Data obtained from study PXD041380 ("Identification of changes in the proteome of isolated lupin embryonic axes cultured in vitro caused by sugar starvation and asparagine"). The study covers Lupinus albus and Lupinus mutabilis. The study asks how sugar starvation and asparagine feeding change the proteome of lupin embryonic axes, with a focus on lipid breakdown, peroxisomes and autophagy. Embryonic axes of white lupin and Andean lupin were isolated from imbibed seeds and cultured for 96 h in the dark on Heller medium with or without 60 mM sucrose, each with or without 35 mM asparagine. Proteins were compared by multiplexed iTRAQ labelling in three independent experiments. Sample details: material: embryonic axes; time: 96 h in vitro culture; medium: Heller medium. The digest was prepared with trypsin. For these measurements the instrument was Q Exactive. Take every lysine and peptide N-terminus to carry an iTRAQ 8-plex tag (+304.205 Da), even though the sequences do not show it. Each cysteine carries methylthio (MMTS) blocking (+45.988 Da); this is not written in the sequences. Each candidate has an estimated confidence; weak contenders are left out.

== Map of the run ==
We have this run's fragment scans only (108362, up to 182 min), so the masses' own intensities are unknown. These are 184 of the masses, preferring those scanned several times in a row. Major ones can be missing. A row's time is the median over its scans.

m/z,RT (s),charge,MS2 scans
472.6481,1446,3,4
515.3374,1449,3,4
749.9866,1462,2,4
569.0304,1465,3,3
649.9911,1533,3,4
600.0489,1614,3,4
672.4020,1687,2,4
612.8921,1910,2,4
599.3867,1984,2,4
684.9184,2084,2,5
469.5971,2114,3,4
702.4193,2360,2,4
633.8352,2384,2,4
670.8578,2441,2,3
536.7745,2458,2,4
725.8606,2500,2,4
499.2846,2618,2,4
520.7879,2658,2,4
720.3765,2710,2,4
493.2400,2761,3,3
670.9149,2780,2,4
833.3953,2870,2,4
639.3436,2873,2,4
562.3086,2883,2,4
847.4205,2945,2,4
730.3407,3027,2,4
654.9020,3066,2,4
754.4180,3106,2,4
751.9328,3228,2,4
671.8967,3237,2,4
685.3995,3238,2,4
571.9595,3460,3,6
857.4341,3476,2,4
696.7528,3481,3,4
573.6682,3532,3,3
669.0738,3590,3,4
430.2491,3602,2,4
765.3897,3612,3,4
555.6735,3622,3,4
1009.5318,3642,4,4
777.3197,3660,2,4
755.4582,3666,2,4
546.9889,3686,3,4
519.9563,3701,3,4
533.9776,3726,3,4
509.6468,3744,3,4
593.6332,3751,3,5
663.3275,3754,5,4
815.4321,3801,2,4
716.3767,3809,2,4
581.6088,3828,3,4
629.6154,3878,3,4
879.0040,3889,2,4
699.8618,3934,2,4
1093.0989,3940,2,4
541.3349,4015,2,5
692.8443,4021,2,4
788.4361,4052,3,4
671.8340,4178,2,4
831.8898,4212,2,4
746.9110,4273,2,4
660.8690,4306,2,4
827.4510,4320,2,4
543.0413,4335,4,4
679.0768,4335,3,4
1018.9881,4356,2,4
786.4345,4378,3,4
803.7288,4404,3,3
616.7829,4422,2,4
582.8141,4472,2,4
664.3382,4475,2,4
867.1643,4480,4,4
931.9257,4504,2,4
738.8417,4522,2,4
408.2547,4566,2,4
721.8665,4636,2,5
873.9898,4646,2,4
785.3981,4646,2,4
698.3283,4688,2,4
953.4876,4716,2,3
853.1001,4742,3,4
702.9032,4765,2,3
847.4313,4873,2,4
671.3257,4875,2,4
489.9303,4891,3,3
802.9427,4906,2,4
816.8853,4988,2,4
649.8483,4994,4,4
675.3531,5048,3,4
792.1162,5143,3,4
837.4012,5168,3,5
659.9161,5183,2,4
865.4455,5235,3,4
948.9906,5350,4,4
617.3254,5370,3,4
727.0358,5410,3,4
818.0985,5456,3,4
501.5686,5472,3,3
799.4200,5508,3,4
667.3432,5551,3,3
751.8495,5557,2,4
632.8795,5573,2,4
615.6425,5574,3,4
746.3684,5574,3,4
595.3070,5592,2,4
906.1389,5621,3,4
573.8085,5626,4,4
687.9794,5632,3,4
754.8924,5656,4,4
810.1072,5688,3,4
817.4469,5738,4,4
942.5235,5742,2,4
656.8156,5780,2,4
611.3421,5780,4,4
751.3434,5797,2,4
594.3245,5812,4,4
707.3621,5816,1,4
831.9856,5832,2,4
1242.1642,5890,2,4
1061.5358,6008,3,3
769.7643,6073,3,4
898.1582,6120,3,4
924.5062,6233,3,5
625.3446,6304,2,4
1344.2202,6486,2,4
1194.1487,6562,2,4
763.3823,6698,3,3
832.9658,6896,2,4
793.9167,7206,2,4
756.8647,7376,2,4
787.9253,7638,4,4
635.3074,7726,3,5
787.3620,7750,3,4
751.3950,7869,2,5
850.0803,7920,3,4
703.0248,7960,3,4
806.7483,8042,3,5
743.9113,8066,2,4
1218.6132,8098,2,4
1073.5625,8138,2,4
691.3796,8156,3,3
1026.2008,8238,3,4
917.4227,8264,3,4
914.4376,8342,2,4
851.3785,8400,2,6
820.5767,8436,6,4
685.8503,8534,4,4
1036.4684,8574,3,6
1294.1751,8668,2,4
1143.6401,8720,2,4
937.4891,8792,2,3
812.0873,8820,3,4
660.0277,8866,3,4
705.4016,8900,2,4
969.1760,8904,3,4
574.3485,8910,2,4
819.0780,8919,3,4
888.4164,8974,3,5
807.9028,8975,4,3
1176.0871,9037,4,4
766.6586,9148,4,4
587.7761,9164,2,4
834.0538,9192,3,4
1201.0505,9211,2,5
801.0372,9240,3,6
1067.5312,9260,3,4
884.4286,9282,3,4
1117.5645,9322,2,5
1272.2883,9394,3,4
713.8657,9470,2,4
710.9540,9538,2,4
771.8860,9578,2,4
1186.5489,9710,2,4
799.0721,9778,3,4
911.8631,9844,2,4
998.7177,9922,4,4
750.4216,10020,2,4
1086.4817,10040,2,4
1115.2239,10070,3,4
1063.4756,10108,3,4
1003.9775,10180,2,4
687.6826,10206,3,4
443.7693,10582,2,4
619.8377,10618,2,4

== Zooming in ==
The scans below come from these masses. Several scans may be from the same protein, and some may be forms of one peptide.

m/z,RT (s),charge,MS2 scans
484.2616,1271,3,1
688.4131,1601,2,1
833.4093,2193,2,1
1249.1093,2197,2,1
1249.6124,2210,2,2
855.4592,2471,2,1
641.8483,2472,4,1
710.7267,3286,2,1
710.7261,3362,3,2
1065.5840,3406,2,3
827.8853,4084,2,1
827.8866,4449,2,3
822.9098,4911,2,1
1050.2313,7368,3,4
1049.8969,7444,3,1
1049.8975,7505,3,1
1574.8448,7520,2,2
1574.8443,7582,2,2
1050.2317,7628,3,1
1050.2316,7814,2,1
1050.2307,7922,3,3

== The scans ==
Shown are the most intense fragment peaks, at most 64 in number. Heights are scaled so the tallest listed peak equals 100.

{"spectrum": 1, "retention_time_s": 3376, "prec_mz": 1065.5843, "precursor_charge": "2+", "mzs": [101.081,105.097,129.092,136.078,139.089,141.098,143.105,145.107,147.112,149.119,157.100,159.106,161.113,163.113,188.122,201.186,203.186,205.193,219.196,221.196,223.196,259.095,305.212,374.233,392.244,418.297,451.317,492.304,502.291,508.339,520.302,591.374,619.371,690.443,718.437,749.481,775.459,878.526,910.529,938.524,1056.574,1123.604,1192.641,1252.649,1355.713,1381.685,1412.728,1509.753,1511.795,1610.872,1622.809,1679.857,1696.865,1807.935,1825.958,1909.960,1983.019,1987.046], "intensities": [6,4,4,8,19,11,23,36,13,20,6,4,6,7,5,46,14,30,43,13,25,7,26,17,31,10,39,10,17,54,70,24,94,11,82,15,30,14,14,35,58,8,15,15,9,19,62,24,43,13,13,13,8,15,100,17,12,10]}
Suggested sequence: SQVVGYQGEEQLGK
ID confidence: 0.99
Competing matches: none found
Peak labels: 619.371 -> b3, 718.437 -> b4, 520.302 -> b2, 1412.728 -> y10, 1056.574 -> prec-H2O++, 508.339 -> y2, 1511.795 -> y11, 451.317 -> y1, 938.524 -> b6, 392.244 -> b1, 775.459 -> b5, 305.212 -> tag ion, 591.374 -> a3, 1509.753 -> b11, 1381.685 -> b10, 502.291 -> b2-H2O, 1192.641 -> y8, 749.481 -> y4, 1252.649 -> b9, 910.529 -> a6, 878.526 -> y5, 1610.872 -> y12, 1679.857 -> b13, 690.443 -> a4, 492.304 -> a2, 1355.713 -> y9, 1123.604 -> b8, 136.078 -> imm(Y)

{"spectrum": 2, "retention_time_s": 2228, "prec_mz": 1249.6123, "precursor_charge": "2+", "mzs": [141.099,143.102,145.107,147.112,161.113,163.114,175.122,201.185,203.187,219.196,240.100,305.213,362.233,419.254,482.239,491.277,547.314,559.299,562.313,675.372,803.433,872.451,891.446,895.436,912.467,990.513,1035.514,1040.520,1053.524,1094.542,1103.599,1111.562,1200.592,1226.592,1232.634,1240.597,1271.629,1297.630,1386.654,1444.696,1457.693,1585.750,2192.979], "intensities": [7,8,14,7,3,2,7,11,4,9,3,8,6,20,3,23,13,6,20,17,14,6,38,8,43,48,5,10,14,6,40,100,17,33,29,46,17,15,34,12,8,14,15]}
Suggested sequence: NQQQSYFAN(+0.98)AQPQQQQQR via the M+1 peak
ID confidence: 0.90
Competing matches: none found
Peak labels: 1111.562 -> y9, 1240.597 -> prec-NH3++, 912.467 -> y7, 1386.654 -> b9, 1226.592 -> y10, 419.254 -> b1, 675.372 -> b3, 1200.592 -> b7, 1271.629 -> b8, 1297.630 -> y11, 1585.750 -> b11, 1053.524 -> b6, 803.433 -> b4, 547.314 -> b2, 1444.696 -> y12, 1040.520 -> y8, 305.213 -> tag ion, 895.436 -> y7-NH3, 1457.693 -> b10, 175.122 -> y1, 872.451 -> b5-H2O, 1094.542 -> y9-NH3, 559.299 -> y4, 1035.514 -> b6-H2O

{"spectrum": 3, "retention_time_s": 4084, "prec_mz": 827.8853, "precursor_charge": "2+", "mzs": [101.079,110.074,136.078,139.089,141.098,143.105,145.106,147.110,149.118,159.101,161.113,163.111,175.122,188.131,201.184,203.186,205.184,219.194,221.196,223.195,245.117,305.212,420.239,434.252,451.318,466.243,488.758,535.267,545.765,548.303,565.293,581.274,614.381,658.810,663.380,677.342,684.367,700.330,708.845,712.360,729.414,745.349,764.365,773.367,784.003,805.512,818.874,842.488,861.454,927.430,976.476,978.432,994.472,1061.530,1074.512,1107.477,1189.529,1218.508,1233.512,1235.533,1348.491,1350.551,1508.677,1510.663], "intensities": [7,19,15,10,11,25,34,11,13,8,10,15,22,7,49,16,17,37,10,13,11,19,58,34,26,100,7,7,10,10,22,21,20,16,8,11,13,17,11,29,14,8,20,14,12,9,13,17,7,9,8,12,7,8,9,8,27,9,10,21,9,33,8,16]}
Suggested sequence: DQQ(+0.98)SYFN(+0.98)GFSR
ID confidence: 0.99
Competing matches: none found
Peak labels: 466.243 -> y4, 420.239 -> b1, 1189.529 -> b7, 175.122 -> y1, 581.274 -> y5, 1235.533 -> y10, 764.365 -> b4, 305.212 -> tag ion, 136.078 -> imm(Y), 818.874 -> prec-H2O++, 978.432 -> y8, 677.342 -> b3, 548.303 -> b2, 927.430 -> b5, 1074.512 -> b6, 1218.508 -> y10-NH3, 1107.477 -> y9

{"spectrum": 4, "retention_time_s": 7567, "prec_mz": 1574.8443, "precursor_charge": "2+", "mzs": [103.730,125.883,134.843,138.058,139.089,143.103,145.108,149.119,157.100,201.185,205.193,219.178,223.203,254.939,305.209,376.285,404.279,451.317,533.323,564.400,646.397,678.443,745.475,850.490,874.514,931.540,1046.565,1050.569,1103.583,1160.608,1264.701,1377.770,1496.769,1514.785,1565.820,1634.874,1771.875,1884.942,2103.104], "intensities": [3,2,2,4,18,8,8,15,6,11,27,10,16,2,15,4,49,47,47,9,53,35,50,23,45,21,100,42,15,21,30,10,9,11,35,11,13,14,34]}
Suggested sequence: VEVVEGN(+0.98)GGPGTIQQ(+0.98)ITIAEGDNIK
ID confidence: 0.40
Competing matches: VEVVEGN(+0.98)GGPGTIQ(+0.98)QITIAEGDNIK - 0.35; something else - 0.25
The doubt is over which residue is modified.
Peak labels (first sequence): 404.279 -> b1, 451.317 -> y1, 533.323 -> b2, 1050.569 -> y7, 678.443 -> y3, 1565.820 -> prec-H2O++, 1264.701 -> y9, 850.490 -> y5, 305.209 -> tag ion, 1514.785 -> b13, 1634.874 -> y12, 564.400 -> y2, 376.285 -> a1

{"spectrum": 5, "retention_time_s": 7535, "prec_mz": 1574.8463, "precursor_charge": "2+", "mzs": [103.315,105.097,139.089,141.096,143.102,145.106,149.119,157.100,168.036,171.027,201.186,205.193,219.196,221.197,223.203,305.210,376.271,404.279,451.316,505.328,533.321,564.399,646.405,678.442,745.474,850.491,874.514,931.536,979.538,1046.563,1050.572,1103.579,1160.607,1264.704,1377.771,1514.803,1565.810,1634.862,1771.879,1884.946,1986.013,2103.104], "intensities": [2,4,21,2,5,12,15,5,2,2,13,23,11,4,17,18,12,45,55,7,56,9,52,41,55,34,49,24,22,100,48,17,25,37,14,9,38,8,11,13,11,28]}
Suggested sequence: VEVVEGN(+0.98)GGPGTIQ(+0.98)QITIAEGDNIK
ID confidence: 0.45
Competing matches: VEVVEGN(+0.98)GGPGTIQQ(+0.98)ITIAEGDNIK - 0.35; something else - 0.20
The doubt is over which residue is modified.
Peak labels (first sequence): 533.321 -> b2, 451.316 -> y1, 1050.572 -> y7, 404.279 -> b1, 678.442 -> y3, 1565.810 -> prec-H2O++, 1264.704 -> y9, 850.491 -> y5, 979.538 -> y6, 305.210 -> tag ion, 1377.771 -> y10, 1986.013 -> b17, 1771.879 -> b15, 564.399 -> y2, 1514.803 -> b13, 1634.862 -> y12, 505.328 -> a2

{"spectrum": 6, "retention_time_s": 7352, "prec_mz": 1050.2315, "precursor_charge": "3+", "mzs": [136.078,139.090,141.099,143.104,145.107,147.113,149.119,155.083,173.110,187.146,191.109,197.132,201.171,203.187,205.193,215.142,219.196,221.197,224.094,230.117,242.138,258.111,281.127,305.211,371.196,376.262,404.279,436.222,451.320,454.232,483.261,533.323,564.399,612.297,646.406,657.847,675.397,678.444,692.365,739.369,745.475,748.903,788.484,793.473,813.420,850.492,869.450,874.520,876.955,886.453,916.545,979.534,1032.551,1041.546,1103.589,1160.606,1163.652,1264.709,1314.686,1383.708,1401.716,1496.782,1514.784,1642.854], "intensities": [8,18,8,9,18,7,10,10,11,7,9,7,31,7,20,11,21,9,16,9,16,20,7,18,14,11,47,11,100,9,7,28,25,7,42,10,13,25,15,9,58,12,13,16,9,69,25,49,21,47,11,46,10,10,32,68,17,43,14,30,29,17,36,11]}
Suggested sequence: VEVVEGN(+0.98)GGPGTIQQ(+0.98)ITIAEGDNIK
ID confidence: 0.75
Competing matches: VEVVEGN(+0.98)GGPGTIQQITIAEGDNIK via the M+1 peak - 0.10; VEVVEGN(+0.98)GGPGTIQ(+0.98)QITIAEGDNIK - 0.10
Peak labels (first sequence): 451.320 -> y1, 850.492 -> y5, 404.279 -> b1, 979.534 -> y6, 1264.709 -> y9, 1514.784 -> b13, 1383.708 -> b12-H2O, 1401.716 -> b12, 533.323 -> b2, 678.444 -> y3, 564.399 -> y2, 305.211 -> tag ion, 1496.782 -> b13-H2O, 1163.652 -> y8, 793.473 -> y4, 1642.854 -> b14, 155.083 -> GP internal, 1032.551 -> b7

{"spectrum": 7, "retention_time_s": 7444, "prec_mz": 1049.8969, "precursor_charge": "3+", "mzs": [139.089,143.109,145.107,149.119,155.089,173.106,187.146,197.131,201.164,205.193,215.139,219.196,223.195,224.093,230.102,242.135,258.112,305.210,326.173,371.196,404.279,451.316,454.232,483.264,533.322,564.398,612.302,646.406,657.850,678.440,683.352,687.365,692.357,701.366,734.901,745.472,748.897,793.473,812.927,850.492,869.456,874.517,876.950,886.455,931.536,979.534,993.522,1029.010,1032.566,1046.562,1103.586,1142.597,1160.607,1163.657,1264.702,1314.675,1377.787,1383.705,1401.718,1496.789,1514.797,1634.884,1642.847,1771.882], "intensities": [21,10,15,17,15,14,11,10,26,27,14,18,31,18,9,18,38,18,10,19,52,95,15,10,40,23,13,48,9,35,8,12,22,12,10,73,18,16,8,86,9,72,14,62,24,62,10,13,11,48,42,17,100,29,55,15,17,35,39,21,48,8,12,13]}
Suggested sequence: VEVVEGN(+0.98)GGPGTIQQITIAEGDNIK
ID confidence: 0.90
Competing matches: none found
Peak labels: 451.316 -> y1, 850.492 -> y5, 979.534 -> y6, 1264.702 -> y9, 404.279 -> b1, 1514.797 -> b13, 533.322 -> b2, 1401.718 -> b12, 678.440 -> y3, 1383.705 -> b12-H2O, 1163.657 -> y8, 564.398 -> y2, 1496.789 -> b13-H2O, 305.210 -> tag ion, 1377.787 -> y10, 793.473 -> y4, 1642.847 -> b14

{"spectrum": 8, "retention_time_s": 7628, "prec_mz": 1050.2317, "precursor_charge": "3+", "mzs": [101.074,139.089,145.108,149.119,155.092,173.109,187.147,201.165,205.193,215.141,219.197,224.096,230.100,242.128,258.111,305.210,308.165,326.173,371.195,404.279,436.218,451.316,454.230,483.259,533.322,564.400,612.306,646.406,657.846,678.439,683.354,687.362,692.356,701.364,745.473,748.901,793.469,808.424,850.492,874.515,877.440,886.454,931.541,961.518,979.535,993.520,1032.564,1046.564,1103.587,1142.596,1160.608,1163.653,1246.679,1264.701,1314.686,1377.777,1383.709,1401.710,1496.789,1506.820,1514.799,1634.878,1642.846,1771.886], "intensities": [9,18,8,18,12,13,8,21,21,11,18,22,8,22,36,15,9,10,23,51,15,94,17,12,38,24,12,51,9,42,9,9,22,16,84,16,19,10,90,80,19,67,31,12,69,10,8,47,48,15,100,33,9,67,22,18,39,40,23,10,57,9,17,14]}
Compared with scan 7, this peptide measures about 1.00 Da heavier. The peaks in common include scan 7's y2, y3, y4, y5, y6, y8, y9 and y10.
Suggested sequence: VEVVEGN(+0.98)GGPGTIQQ(+0.98)ITIAEGDNIK
ID confidence: 0.90
Competing matches: none found
Peak labels: 451.316 -> y1, 850.492 -> y5, 979.535 -> y6, 1264.701 -> y9, 1514.799 -> b13, 404.279 -> b1, 678.439 -> y3, 1401.710 -> b12, 1383.709 -> b12-H2O, 533.322 -> b2, 1163.653 -> y8, 564.400 -> y2, 1496.789 -> b13-H2O, 793.469 -> y4, 1377.777 -> y10, 1642.846 -> b14, 305.210 -> tag ion, 1771.886 -> b15, 961.518 -> y6-H2O, 993.520 -> y16-NH3++, 1506.820 -> y11, 1634.878 -> y12, 1246.679 -> y9-H2O

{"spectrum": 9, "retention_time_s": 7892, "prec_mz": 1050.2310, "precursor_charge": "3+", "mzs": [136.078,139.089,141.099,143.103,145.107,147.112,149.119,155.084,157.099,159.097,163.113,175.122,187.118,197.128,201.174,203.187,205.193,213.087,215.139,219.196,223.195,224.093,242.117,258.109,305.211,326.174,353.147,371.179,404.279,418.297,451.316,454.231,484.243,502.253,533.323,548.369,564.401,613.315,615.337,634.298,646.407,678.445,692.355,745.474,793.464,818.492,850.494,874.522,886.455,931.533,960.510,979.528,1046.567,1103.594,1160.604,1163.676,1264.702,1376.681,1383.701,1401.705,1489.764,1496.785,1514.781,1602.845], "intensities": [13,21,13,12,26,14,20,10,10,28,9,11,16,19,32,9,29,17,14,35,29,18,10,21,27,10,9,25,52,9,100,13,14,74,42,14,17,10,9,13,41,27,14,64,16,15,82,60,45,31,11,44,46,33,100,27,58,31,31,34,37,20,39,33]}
The same precursor as scan 8, but 4 min later. Shared peaks include scan 8's y1, y2, y3, y4, y5, y6, y8 and y9.
Suggested sequence: VEVVEGN(+0.98)GGPGTIQQ(+0.98)ITIAEGDNIK
ID confidence: 0.55
Competing matches: VEVVEGN(+0.98)GGPGTIQ(+0.98)QITIAEGDNIK - 0.35; VEVVEGN(+0.98)GGPGTIQQITIAEGDNIK via the M+1 peak - 0.05
Peak labels (first sequence): 451.316 -> y1, 850.494 -> y5, 1264.702 -> y9, 404.279 -> b1, 979.528 -> y6, 533.323 -> b2, 1514.781 -> b13, 1401.705 -> b12, 1383.701 -> b12-H2O, 678.445 -> y3, 305.211 -> tag ion, 1163.676 -> y8, 258.109 -> AEG internal, 1496.785 -> b13-H2O, 564.401 -> y2, 793.464 -> y4

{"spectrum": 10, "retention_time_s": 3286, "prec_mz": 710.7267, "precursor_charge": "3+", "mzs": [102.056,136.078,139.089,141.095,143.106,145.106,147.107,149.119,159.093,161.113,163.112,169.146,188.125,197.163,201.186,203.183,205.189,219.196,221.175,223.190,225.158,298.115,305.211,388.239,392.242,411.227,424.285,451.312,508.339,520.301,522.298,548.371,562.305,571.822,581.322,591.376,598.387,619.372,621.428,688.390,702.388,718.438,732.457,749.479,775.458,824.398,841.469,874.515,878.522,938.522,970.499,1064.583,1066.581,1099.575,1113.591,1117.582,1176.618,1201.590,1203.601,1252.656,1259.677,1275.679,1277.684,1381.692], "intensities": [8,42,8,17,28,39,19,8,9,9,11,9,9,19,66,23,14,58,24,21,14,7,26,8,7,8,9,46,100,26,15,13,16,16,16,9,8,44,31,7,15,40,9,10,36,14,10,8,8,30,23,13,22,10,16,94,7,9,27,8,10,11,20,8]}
Same neutral mass as scan 1, at another charge. The peaks in common include that scan's b5, b6, b9, b10, y1, y2, y4 and y5.
Suggested sequence: SQVVGYQGEEQLGK
ID confidence: 0.99
Competing matches: none found
Peak labels: 508.339 -> y2, 451.312 -> y1, 619.372 -> b3, 136.078 -> imm(Y), 718.438 -> b4, 775.458 -> b5, 621.428 -> y3, 938.522 -> b6, 520.301 -> b2, 305.211 -> tag ion, 1066.581 -> b7, 1064.583 -> y7, 749.479 -> y4, 732.457 -> y4-NH3, 591.376 -> a3, 1252.656 -> b9, 1381.692 -> b10, 102.056 -> imm(E), 878.522 -> y5, 392.242 -> b1

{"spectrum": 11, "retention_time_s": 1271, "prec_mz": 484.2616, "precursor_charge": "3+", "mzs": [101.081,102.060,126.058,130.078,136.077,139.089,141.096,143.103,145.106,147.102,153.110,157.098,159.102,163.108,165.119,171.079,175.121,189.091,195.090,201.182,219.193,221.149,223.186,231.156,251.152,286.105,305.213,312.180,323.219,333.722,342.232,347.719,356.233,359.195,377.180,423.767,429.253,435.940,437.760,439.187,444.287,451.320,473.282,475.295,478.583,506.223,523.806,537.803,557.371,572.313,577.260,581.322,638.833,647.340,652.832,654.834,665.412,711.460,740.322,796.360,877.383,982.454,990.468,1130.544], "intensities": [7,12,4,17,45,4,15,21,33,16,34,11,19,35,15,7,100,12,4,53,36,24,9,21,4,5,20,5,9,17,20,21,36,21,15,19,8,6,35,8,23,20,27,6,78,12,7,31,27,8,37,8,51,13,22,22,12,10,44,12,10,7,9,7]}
Suggested sequence: RLHYEASDR
ID confidence: 0.80
Competing matches: RLHYAESDR - 0.20
The order of two neighbouring residues is in doubt.
Peak labels (first sequence): 175.121 -> y1, 478.583 -> prec-NH3+++, 638.833 -> b8++, 136.077 -> imm(Y), 740.322 -> y6, 577.260 -> y5, 356.233 -> b3++, 437.760 -> b4++, 537.803 -> b6++, 557.371 -> b2-NH3, 347.719 -> b3-NH3++, 305.213 -> tag ion, 377.180 -> y3, 189.091 -> y3++, 877.383 -> y7, 711.460 -> b3, 990.468 -> y8, 572.313 -> b7-H2O++, 581.322 -> b7++, 429.253 -> b4-NH3++, 251.152 -> LH internal

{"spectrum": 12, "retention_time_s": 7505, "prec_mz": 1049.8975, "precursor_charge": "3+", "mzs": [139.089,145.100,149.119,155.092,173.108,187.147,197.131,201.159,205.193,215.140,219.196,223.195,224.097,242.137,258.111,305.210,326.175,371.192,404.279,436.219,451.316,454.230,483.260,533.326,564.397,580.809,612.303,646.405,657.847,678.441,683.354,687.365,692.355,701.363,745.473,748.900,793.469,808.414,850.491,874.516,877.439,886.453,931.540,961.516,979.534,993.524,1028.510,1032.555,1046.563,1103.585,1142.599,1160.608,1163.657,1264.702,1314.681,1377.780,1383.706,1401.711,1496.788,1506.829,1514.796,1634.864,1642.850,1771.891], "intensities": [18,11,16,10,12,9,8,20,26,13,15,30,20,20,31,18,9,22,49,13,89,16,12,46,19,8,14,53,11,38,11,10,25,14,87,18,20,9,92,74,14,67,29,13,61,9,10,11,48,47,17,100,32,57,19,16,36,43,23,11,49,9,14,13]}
The same precursor as scan 7. Recurring here: scan 7's y2, y3, y4, y5, y6, y8, y9 and y10.
Suggested sequence: VEVVEGN(+0.98)GGPGTIQQITIAEGDNIK
ID confidence: 0.90
Competing matches: none found
Peak labels: 850.491 -> y5, 451.316 -> y1, 979.534 -> y6, 1264.702 -> y9, 1514.796 -> b13, 404.279 -> b1, 533.326 -> b2, 1401.711 -> b12, 678.441 -> y3, 1383.706 -> b12-H2O, 1163.657 -> y8, 1496.788 -> b13-H2O, 371.192 -> IAEG internal, 793.469 -> y4, 564.397 -> y2, 305.210 -> tag ion, 1377.780 -> y10, 1642.850 -> b14, 961.516 -> y6-H2O, 1032.555 -> b7

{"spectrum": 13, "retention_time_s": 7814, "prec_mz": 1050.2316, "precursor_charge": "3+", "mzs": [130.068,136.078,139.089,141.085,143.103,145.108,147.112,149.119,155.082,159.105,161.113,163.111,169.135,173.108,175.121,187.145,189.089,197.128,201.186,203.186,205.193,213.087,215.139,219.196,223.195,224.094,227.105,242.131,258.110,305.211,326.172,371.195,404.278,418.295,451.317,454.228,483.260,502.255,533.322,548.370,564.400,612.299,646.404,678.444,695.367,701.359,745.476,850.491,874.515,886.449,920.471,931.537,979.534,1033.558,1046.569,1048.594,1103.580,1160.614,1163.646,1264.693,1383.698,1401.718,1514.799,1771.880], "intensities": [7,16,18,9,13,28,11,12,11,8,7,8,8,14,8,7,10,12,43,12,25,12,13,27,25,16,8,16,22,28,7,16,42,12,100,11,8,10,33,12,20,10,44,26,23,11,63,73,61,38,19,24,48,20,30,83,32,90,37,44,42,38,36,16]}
The same precursor as scan 8, but 3 min later. Recurring here: scan 8's b15, y1, y2, y3, y5, y6, y8 and y9.
Suggested sequence: VEVVEGN(+0.98)GGPGTIQQ(+0.98)ITIAEGDNIK
ID confidence: 0.65
Competing matches: VEVVEGN(+0.98)GGPGTIQ(+0.98)QITIAEGDNIK - 0.25
The doubt is over which residue is modified.
Peak labels (first sequence): 451.317 -> y1, 850.491 -> y5, 979.534 -> y6, 1264.693 -> y9, 1383.698 -> b12-H2O, 404.278 -> b1, 1401.718 -> b12, 1163.646 -> y8, 1514.799 -> b13, 533.322 -> b2, 305.211 -> tag ion, 678.444 -> y3, 564.400 -> y2, 1771.880 -> b15

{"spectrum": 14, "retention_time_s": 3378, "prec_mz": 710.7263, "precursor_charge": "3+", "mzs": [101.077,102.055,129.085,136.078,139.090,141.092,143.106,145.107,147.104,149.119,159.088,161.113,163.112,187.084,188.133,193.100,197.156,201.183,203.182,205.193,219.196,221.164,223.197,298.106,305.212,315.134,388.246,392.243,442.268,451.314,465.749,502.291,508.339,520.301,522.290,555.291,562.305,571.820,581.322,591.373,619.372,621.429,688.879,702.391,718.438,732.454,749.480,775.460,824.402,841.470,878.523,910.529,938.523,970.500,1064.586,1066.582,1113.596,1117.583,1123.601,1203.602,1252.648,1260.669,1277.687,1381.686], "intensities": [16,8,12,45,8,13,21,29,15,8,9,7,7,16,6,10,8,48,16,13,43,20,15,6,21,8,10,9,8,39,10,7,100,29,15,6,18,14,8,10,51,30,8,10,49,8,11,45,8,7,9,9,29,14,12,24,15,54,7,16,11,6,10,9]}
Same precursor as scan 10, but 2 min later. Shared peaks include that scan's b7, b9, b10, y1, y2, y4, y5 and y7.
Suggested sequence: SQVVGYQGEEQLGK
ID confidence: 0.99
Competing matches: none found
Peak labels: 508.339 -> y2, 619.372 -> b3, 718.438 -> b4, 775.460 -> b5, 451.314 -> y1, 938.523 -> b6, 520.301 -> b2, 1066.582 -> b7, 305.212 -> tag ion, 1064.586 -> y7, 749.480 -> y4, 1252.648 -> b9, 591.373 -> a3, 392.243 -> b1, 1381.686 -> b10, 910.529 -> a6, 878.523 -> y5, 732.454 -> y4-NH3, 102.055 -> imm(E), 1123.601 -> b8, 502.291 -> b2-H2O

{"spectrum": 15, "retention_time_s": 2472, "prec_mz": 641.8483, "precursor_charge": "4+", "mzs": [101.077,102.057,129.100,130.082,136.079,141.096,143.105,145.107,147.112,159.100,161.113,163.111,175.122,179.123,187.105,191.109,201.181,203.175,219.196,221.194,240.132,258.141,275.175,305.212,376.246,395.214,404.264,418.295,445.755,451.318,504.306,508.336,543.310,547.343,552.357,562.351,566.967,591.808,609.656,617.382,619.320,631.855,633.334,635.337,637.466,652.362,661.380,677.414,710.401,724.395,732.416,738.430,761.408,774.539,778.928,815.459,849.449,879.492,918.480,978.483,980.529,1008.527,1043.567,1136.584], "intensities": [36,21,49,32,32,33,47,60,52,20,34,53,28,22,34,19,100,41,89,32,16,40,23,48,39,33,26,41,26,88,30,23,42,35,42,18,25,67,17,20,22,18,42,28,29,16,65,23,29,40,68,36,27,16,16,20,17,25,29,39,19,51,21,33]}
Suggested sequence: LENPGLDHGPIHNQGETK
ID confidence: 0.99
Competing matches: none found
Peak labels: 451.318 -> y1, 661.380 -> b3, 305.212 -> tag ion, 418.295 -> b1, 724.395 -> b11++, 738.430 -> y4, 547.343 -> b2, 635.337 -> y15+++, 761.408 -> y11++, 566.967 -> b13+++, 619.320 -> b9++, 1043.567 -> b7, 815.459 -> b5, 980.529 -> y6, 609.656 -> b14+++

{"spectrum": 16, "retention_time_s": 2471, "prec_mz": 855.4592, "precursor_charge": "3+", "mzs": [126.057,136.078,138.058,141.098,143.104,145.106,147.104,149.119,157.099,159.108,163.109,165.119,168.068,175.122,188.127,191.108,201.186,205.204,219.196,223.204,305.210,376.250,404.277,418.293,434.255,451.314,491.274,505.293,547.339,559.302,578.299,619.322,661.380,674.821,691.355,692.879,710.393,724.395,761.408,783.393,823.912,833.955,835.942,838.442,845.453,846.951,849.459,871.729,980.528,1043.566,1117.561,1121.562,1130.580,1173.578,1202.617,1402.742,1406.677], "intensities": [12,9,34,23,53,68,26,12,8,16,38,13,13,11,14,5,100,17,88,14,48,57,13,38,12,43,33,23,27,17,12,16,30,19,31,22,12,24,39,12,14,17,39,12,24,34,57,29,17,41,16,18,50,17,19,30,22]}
Same neutral mass as scan 15, at another charge and at about the same time. Recurring here: that scan's b2, b3, b7, b9++, b11++, y1, y6 and y11++.
Suggested sequence: LENPGLDHGPIHNQGETK
ID confidence: 0.99
Competing matches: none found
Peak labels: 849.459 -> prec-H2O+++, 305.210 -> tag ion, 451.314 -> y1, 1043.566 -> b7, 761.408 -> y11++, 418.293 -> b1, 661.380 -> b3, 547.339 -> b2, 724.395 -> b11++, 692.879 -> y10++, 559.302 -> y7++, 980.528 -> y6, 619.322 -> b9++

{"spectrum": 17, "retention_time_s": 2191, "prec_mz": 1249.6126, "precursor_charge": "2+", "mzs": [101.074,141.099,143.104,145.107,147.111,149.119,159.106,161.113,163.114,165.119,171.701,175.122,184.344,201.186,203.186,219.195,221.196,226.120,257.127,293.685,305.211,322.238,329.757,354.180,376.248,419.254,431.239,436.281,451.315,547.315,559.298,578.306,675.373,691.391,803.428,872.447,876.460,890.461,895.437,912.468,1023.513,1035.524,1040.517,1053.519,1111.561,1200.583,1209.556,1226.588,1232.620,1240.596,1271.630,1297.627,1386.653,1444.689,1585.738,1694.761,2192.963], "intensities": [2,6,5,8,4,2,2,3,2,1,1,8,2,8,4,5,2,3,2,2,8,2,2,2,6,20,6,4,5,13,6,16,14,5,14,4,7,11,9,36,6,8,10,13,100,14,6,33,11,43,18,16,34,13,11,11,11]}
Suggested sequence: NQQQSYFAN(+0.98)AQPQQQQQR via the M+1 peak
ID confidence: 0.90
Competing matches: none found
Peak labels: 1111.561 -> y9, 1240.596 -> prec-NH3++, 912.468 -> y7, 1386.653 -> b9, 1226.588 -> y10, 419.254 -> b1, 1271.630 -> b8, 1297.627 -> y11, 1200.583 -> b7, 675.373 -> b3, 803.428 -> b4, 1053.519 -> b6, 547.315 -> b2, 1444.689 -> y12, 1585.738 -> b11, 890.461 -> b5, 1694.761 -> y14, 1040.517 -> y8, 895.437 -> y7-NH3, 1035.524 -> b6-H2O, 305.211 -> tag ion, 175.122 -> y1, 431.239 -> y3, 1209.556 -> y10-NH3, 559.298 -> y4, 1023.513 -> y8-NH3, 872.447 -> b5-H2O, 226.120 -> QP internal

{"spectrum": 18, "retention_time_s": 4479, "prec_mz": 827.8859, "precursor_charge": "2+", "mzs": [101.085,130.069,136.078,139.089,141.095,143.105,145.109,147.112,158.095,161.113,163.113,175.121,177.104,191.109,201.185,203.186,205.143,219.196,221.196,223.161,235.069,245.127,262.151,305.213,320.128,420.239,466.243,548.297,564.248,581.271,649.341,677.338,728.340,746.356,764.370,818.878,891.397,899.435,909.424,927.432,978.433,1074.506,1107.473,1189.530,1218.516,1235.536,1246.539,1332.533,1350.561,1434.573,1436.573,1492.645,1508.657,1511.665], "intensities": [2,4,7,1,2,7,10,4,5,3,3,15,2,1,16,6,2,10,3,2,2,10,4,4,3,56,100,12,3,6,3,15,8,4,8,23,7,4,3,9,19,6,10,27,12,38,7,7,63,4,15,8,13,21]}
The same precursor as scan 3, but 7 min later. The peaks in common include that scan's b6, b7, y1, y4, y5, y8, y9 and y10.
Suggested sequence: DQQ(+0.98)SYFN(+0.98)GFSR
ID confidence: 0.99
Competing matches: none found
Peak labels: 466.243 -> y4, 420.239 -> b1, 1235.536 -> y10, 1189.530 -> b7, 818.878 -> prec-H2O++, 978.433 -> y8, 175.121 -> y1, 677.338 -> b3, 548.297 -> b2, 1218.516 -> y10-NH3, 1107.473 -> y9, 245.127 -> y2-NH3, 927.432 -> b5, 764.370 -> b4, 728.340 -> y6, 891.397 -> y7, 136.078 -> imm(Y), 1246.539 -> b8, 581.271 -> y5, 1074.506 -> b6, 158.095 -> y1-NH3, 746.356 -> b4-H2O, 305.213 -> tag ion, 899.435 -> a5, 262.151 -> y2, 649.341 -> a3, 909.424 -> b5-H2O, 564.248 -> y5-NH3

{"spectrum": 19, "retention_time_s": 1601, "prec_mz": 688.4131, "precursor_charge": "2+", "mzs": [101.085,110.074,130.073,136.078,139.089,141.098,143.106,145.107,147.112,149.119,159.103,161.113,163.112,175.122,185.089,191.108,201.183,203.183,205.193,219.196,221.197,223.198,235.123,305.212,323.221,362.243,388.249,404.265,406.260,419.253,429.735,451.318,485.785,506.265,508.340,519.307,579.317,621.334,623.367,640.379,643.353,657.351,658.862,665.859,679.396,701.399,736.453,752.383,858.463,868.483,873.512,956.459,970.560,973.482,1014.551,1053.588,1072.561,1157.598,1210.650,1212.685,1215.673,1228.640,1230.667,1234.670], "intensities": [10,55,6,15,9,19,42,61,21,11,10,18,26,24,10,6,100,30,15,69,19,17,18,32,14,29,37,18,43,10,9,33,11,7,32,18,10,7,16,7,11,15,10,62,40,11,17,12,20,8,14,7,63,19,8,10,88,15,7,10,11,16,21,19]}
Suggested sequence: TPHLDGK
ID confidence: 0.99
Competing matches: none found
Peak labels: 970.560 -> y6, 406.260 -> b1, 451.318 -> y1, 508.340 -> y2, 305.212 -> tag ion, 736.453 -> y4, 623.367 -> y3, 873.512 -> y5, 485.785 -> y6++, 868.483 -> b5, 640.379 -> b3

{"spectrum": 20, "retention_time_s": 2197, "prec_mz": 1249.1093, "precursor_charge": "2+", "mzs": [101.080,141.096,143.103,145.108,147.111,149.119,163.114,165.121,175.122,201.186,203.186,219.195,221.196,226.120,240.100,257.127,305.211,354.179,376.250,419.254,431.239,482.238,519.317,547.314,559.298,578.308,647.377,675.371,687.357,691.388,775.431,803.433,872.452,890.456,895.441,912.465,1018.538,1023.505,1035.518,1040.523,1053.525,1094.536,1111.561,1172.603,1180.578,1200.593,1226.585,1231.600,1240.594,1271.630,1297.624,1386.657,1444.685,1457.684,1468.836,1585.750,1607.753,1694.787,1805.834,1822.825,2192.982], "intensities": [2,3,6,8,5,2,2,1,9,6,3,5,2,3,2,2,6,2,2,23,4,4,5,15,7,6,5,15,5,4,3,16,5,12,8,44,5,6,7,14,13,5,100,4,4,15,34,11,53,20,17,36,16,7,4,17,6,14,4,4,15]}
Suggested sequence: NQQQSYFAN(+0.98)AQPQQQQQR
ID confidence: 0.99
Competing matches: none found
Peak labels: 1111.561 -> y9, 1240.594 -> prec-NH3++, 912.465 -> y7, 1386.657 -> b9, 1226.585 -> y10, 419.254 -> b1, 1271.630 -> b8, 1585.750 -> b11, 1297.624 -> y11, 803.433 -> b4, 1444.685 -> y12, 675.371 -> b3, 1200.593 -> b7, 547.314 -> b2, 1694.787 -> y14, 1040.523 -> y8, 1053.525 -> b6, 890.456 -> b5, 175.122 -> y1, 895.441 -> y7-NH3, 1035.518 -> b6-H2O, 559.298 -> y4, 1457.684 -> b10, 1023.505 -> y8-NH3, 1607.753 -> y13, 305.211 -> tag ion, 687.357 -> y5, 519.317 -> a2, 1094.536 -> y9-NH3, 647.377 -> a3, 872.452 -> b5-H2O, 482.238 -> QPQQ internal, 1822.825 -> y15, 1805.834 -> y15-NH3, 431.239 -> y3, 1172.603 -> a7, 775.431 -> a4, 226.120 -> QP internal, 354.179 -> QPQ internal

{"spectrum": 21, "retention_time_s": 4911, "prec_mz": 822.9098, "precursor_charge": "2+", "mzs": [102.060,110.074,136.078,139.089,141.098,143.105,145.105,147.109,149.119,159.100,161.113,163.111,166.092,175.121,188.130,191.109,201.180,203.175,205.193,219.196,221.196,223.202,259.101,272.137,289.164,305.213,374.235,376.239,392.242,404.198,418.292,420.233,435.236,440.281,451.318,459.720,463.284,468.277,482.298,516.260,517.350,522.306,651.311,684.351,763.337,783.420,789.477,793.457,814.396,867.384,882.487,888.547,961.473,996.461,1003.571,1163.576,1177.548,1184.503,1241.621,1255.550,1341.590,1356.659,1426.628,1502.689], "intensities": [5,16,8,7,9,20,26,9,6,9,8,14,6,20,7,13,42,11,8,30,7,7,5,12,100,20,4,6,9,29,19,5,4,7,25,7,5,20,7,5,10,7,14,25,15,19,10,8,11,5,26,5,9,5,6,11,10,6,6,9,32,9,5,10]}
Suggested sequence: YTDVVPFDN(+0.98)NR
ID confidence: 0.99
Competing matches: none found
Peak labels: 289.164 -> y2, 882.487 -> b5, 684.351 -> b3, 305.213 -> tag ion, 468.277 -> b1, 175.121 -> y1, 783.420 -> b4, 763.337 -> y6, 272.137 -> y2-NH3, 814.396 -> prec-NH3++, 1177.548 -> y10, 961.473 -> y8, 1356.659 -> b9, 136.078 -> imm(Y), 440.281 -> a1

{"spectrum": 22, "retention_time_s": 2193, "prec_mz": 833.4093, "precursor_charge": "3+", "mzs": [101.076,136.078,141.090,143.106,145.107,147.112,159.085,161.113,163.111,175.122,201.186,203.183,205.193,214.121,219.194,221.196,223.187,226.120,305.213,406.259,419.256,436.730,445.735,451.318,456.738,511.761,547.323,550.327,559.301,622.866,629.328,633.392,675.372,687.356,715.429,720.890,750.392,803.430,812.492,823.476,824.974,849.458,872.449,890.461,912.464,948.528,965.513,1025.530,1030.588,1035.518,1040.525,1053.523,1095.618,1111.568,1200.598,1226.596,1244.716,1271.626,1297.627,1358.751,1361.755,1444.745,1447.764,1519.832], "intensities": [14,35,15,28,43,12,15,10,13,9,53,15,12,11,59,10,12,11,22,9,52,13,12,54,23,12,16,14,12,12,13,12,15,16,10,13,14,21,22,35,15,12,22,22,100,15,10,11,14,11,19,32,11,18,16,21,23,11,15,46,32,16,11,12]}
Suggested sequence: NQQQSYFAN(+0.98)AQPQQQQQR via the M+1 peak
ID confidence: 0.90
Competing matches: none found
Peak labels: 912.464 -> y7, 419.256 -> b1, 136.078 -> imm(Y), 1053.523 -> b6, 456.738 -> y7++, 872.449 -> b5-H2O, 305.213 -> tag ion, 890.461 -> b5, 803.430 -> b4, 1226.596 -> y10, 1040.525 -> y8, 1111.568 -> y9, 1200.598 -> b7, 547.323 -> b2, 687.356 -> y5, 1297.627 -> y11, 675.372 -> b3, 559.301 -> y4, 1271.626 -> b8, 1025.530 -> a6, 1035.518 -> b6-H2O, 175.122 -> y1

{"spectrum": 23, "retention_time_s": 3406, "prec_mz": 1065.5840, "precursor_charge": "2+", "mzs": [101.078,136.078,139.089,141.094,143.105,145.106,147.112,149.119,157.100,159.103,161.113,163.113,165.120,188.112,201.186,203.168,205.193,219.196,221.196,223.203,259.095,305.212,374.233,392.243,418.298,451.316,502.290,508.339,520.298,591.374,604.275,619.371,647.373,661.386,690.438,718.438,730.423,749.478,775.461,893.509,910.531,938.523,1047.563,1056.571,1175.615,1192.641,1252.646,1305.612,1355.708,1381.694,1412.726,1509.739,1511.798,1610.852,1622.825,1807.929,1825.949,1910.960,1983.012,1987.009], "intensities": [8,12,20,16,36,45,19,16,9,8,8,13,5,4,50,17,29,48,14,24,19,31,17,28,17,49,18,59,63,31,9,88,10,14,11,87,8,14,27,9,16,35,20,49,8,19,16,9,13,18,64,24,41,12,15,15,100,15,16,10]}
Same precursor as scan 1. Recurring here: scan 1's y1, y2, y4, y8, y9, y10, y11 and y12.
Suggested sequence: SQVVGYQGEEQLGK
ID confidence: 0.99
Competing matches: none found
Peak labels: 619.371 -> b3, 718.438 -> b4, 1412.726 -> y10, 520.298 -> b2, 508.339 -> y2, 451.316 -> y1, 1056.571 -> prec-H2O++, 1511.798 -> y11, 938.523 -> b6, 591.374 -> a3, 305.212 -> tag ion, 392.243 -> b1, 775.461 -> b5, 1509.739 -> b11, 1047.563 -> y7-NH3, 1192.641 -> y8, 1381.694 -> b10, 502.290 -> b2-H2O, 910.531 -> a6, 1252.646 -> b9, 1622.825 -> b12, 749.478 -> y4, 1355.708 -> y9, 136.078 -> imm(Y), 1610.852 -> y12, 1175.615 -> y8-NH3

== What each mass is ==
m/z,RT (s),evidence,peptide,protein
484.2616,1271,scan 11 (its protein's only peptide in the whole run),RLHYEASDR (uncertain),"Uncharacterized protein (A0AAV1XJA3), if the peptide is right (rests on one peptide)"
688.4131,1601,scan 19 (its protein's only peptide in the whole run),TPHLDGK,peptidylprolyl isomerase (A0A6A5LVK1) (rests on one peptide)
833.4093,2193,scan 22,NQQQSYFAN(+0.98)AQPQQQQQR via the M+1 peak,Cupin type-1 domain-containing protein (A0AAV1W0R9)
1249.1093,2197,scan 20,NQQQSYFAN(+0.98)AQPQQQQQR,Cupin type-1 domain-containing protein (A0AAV1W0R9)
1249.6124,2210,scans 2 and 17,NQQQSYFAN(+0.98)AQPQQQQQR via the M+1 peak,Cupin type-1 domain-containing protein (A0AAV1W0R9)
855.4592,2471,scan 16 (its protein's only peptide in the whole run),LENPGLDHGPIHNQGETK,"Putative RNA recognition motif domain, SPOC-like domain-containing protein (A0A6A4PTV1) (rests on one peptide)"
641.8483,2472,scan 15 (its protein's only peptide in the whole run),LENPGLDHGPIHNQGETK,"Putative RNA recognition motif domain, SPOC-like domain-containing protein (A0A6A4PTV1) (rests on one peptide)"
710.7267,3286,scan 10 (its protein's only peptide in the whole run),SQVVGYQGEEQLGK,Malate dehydrogenase (A0AAV1W3J1) (rests on one peptide)
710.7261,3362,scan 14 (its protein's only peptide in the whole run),SQVVGYQGEEQLGK,Malate dehydrogenase (A0AAV1W3J1) (rests on one peptide)
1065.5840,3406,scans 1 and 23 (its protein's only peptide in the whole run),SQVVGYQGEEQLGK,Malate dehydrogenase (A0AAV1W3J1) (rests on one peptide)
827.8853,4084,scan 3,DQQ(+0.98)SYFN(+0.98)GFSR,Cupin type-1 domain-containing protein (A0AAV1W0R9)
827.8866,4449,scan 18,DQQ(+0.98)SYFN(+0.98)GFSR,Cupin type-1 domain-containing protein (A0AAV1W0R9)
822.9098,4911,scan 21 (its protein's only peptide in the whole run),YTDVVPFDN(+0.98)NR,protein-tyrosine-phosphatase (A0A6A4QCP8) (rests on one peptide)
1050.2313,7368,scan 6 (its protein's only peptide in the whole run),VEVVEGN(+0.98)GGPGTIQQ(+0.98)ITIAEGDNIK (modification uncertain),"Putative START-like domain, Bet v I type allergen (A0A6A4NRV5) (rests on one peptide)"
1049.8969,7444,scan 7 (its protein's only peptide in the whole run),VEVVEGN(+0.98)GGPGTIQQITIAEGDNIK,"Putative START-like domain, Bet v I type allergen (A0A6A4NRV5) (rests on one peptide)"
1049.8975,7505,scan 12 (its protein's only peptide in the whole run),VEVVEGN(+0.98)GGPGTIQQITIAEGDNIK,"Putative START-like domain, Bet v I type allergen (A0A6A4NRV5) (rests on one peptide)"
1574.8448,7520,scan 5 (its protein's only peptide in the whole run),VEVVEGN(+0.98)GGPGTIQ(+0.98)QITIAEGDNIK (only a guess),"Putative START-like domain, Bet v I type allergen (A0A6A4NRV5), if the peptide is right (rests on one peptide)"
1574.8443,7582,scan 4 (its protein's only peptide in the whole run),VEVVEGN(+0.98)GGPGTIQQ(+0.98)ITIAEGDNIK (only a guess),"Putative START-like domain, Bet v I type allergen (A0A6A4NRV5), if the peptide is right (rests on one peptide)"
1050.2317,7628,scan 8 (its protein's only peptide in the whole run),VEVVEGN(+0.98)GGPGTIQQ(+0.98)ITIAEGDNIK,"Putative START-like domain, Bet v I type allergen (A0A6A4NRV5) (rests on one peptide)"
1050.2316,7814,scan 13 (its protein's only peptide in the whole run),VEVVEGN(+0.98)GGPGTIQQ(+0.98)ITIAEGDNIK (site uncertain),"Putative START-like domain, Bet v I type allergen (A0A6A4NRV5) (rests on one peptide)"
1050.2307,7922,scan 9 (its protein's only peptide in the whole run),VEVVEGN(+0.98)GGPGTIQQ(+0.98)ITIAEGDNIK (modification uncertain),"Putative START-like domain, Bet v I type allergen (A0A6A4NRV5) (rests on one peptide)"

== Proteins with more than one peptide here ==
- Scans 2, 3, 17, 18, 20 and 22: 2 peptides of Cupin type-1 domain-containing protein (LLUT_LOCUS3910, A0AAV1W0R9, Lupinus luteus). These scans cover residues 317-327 and 568-585 of its 605 residues.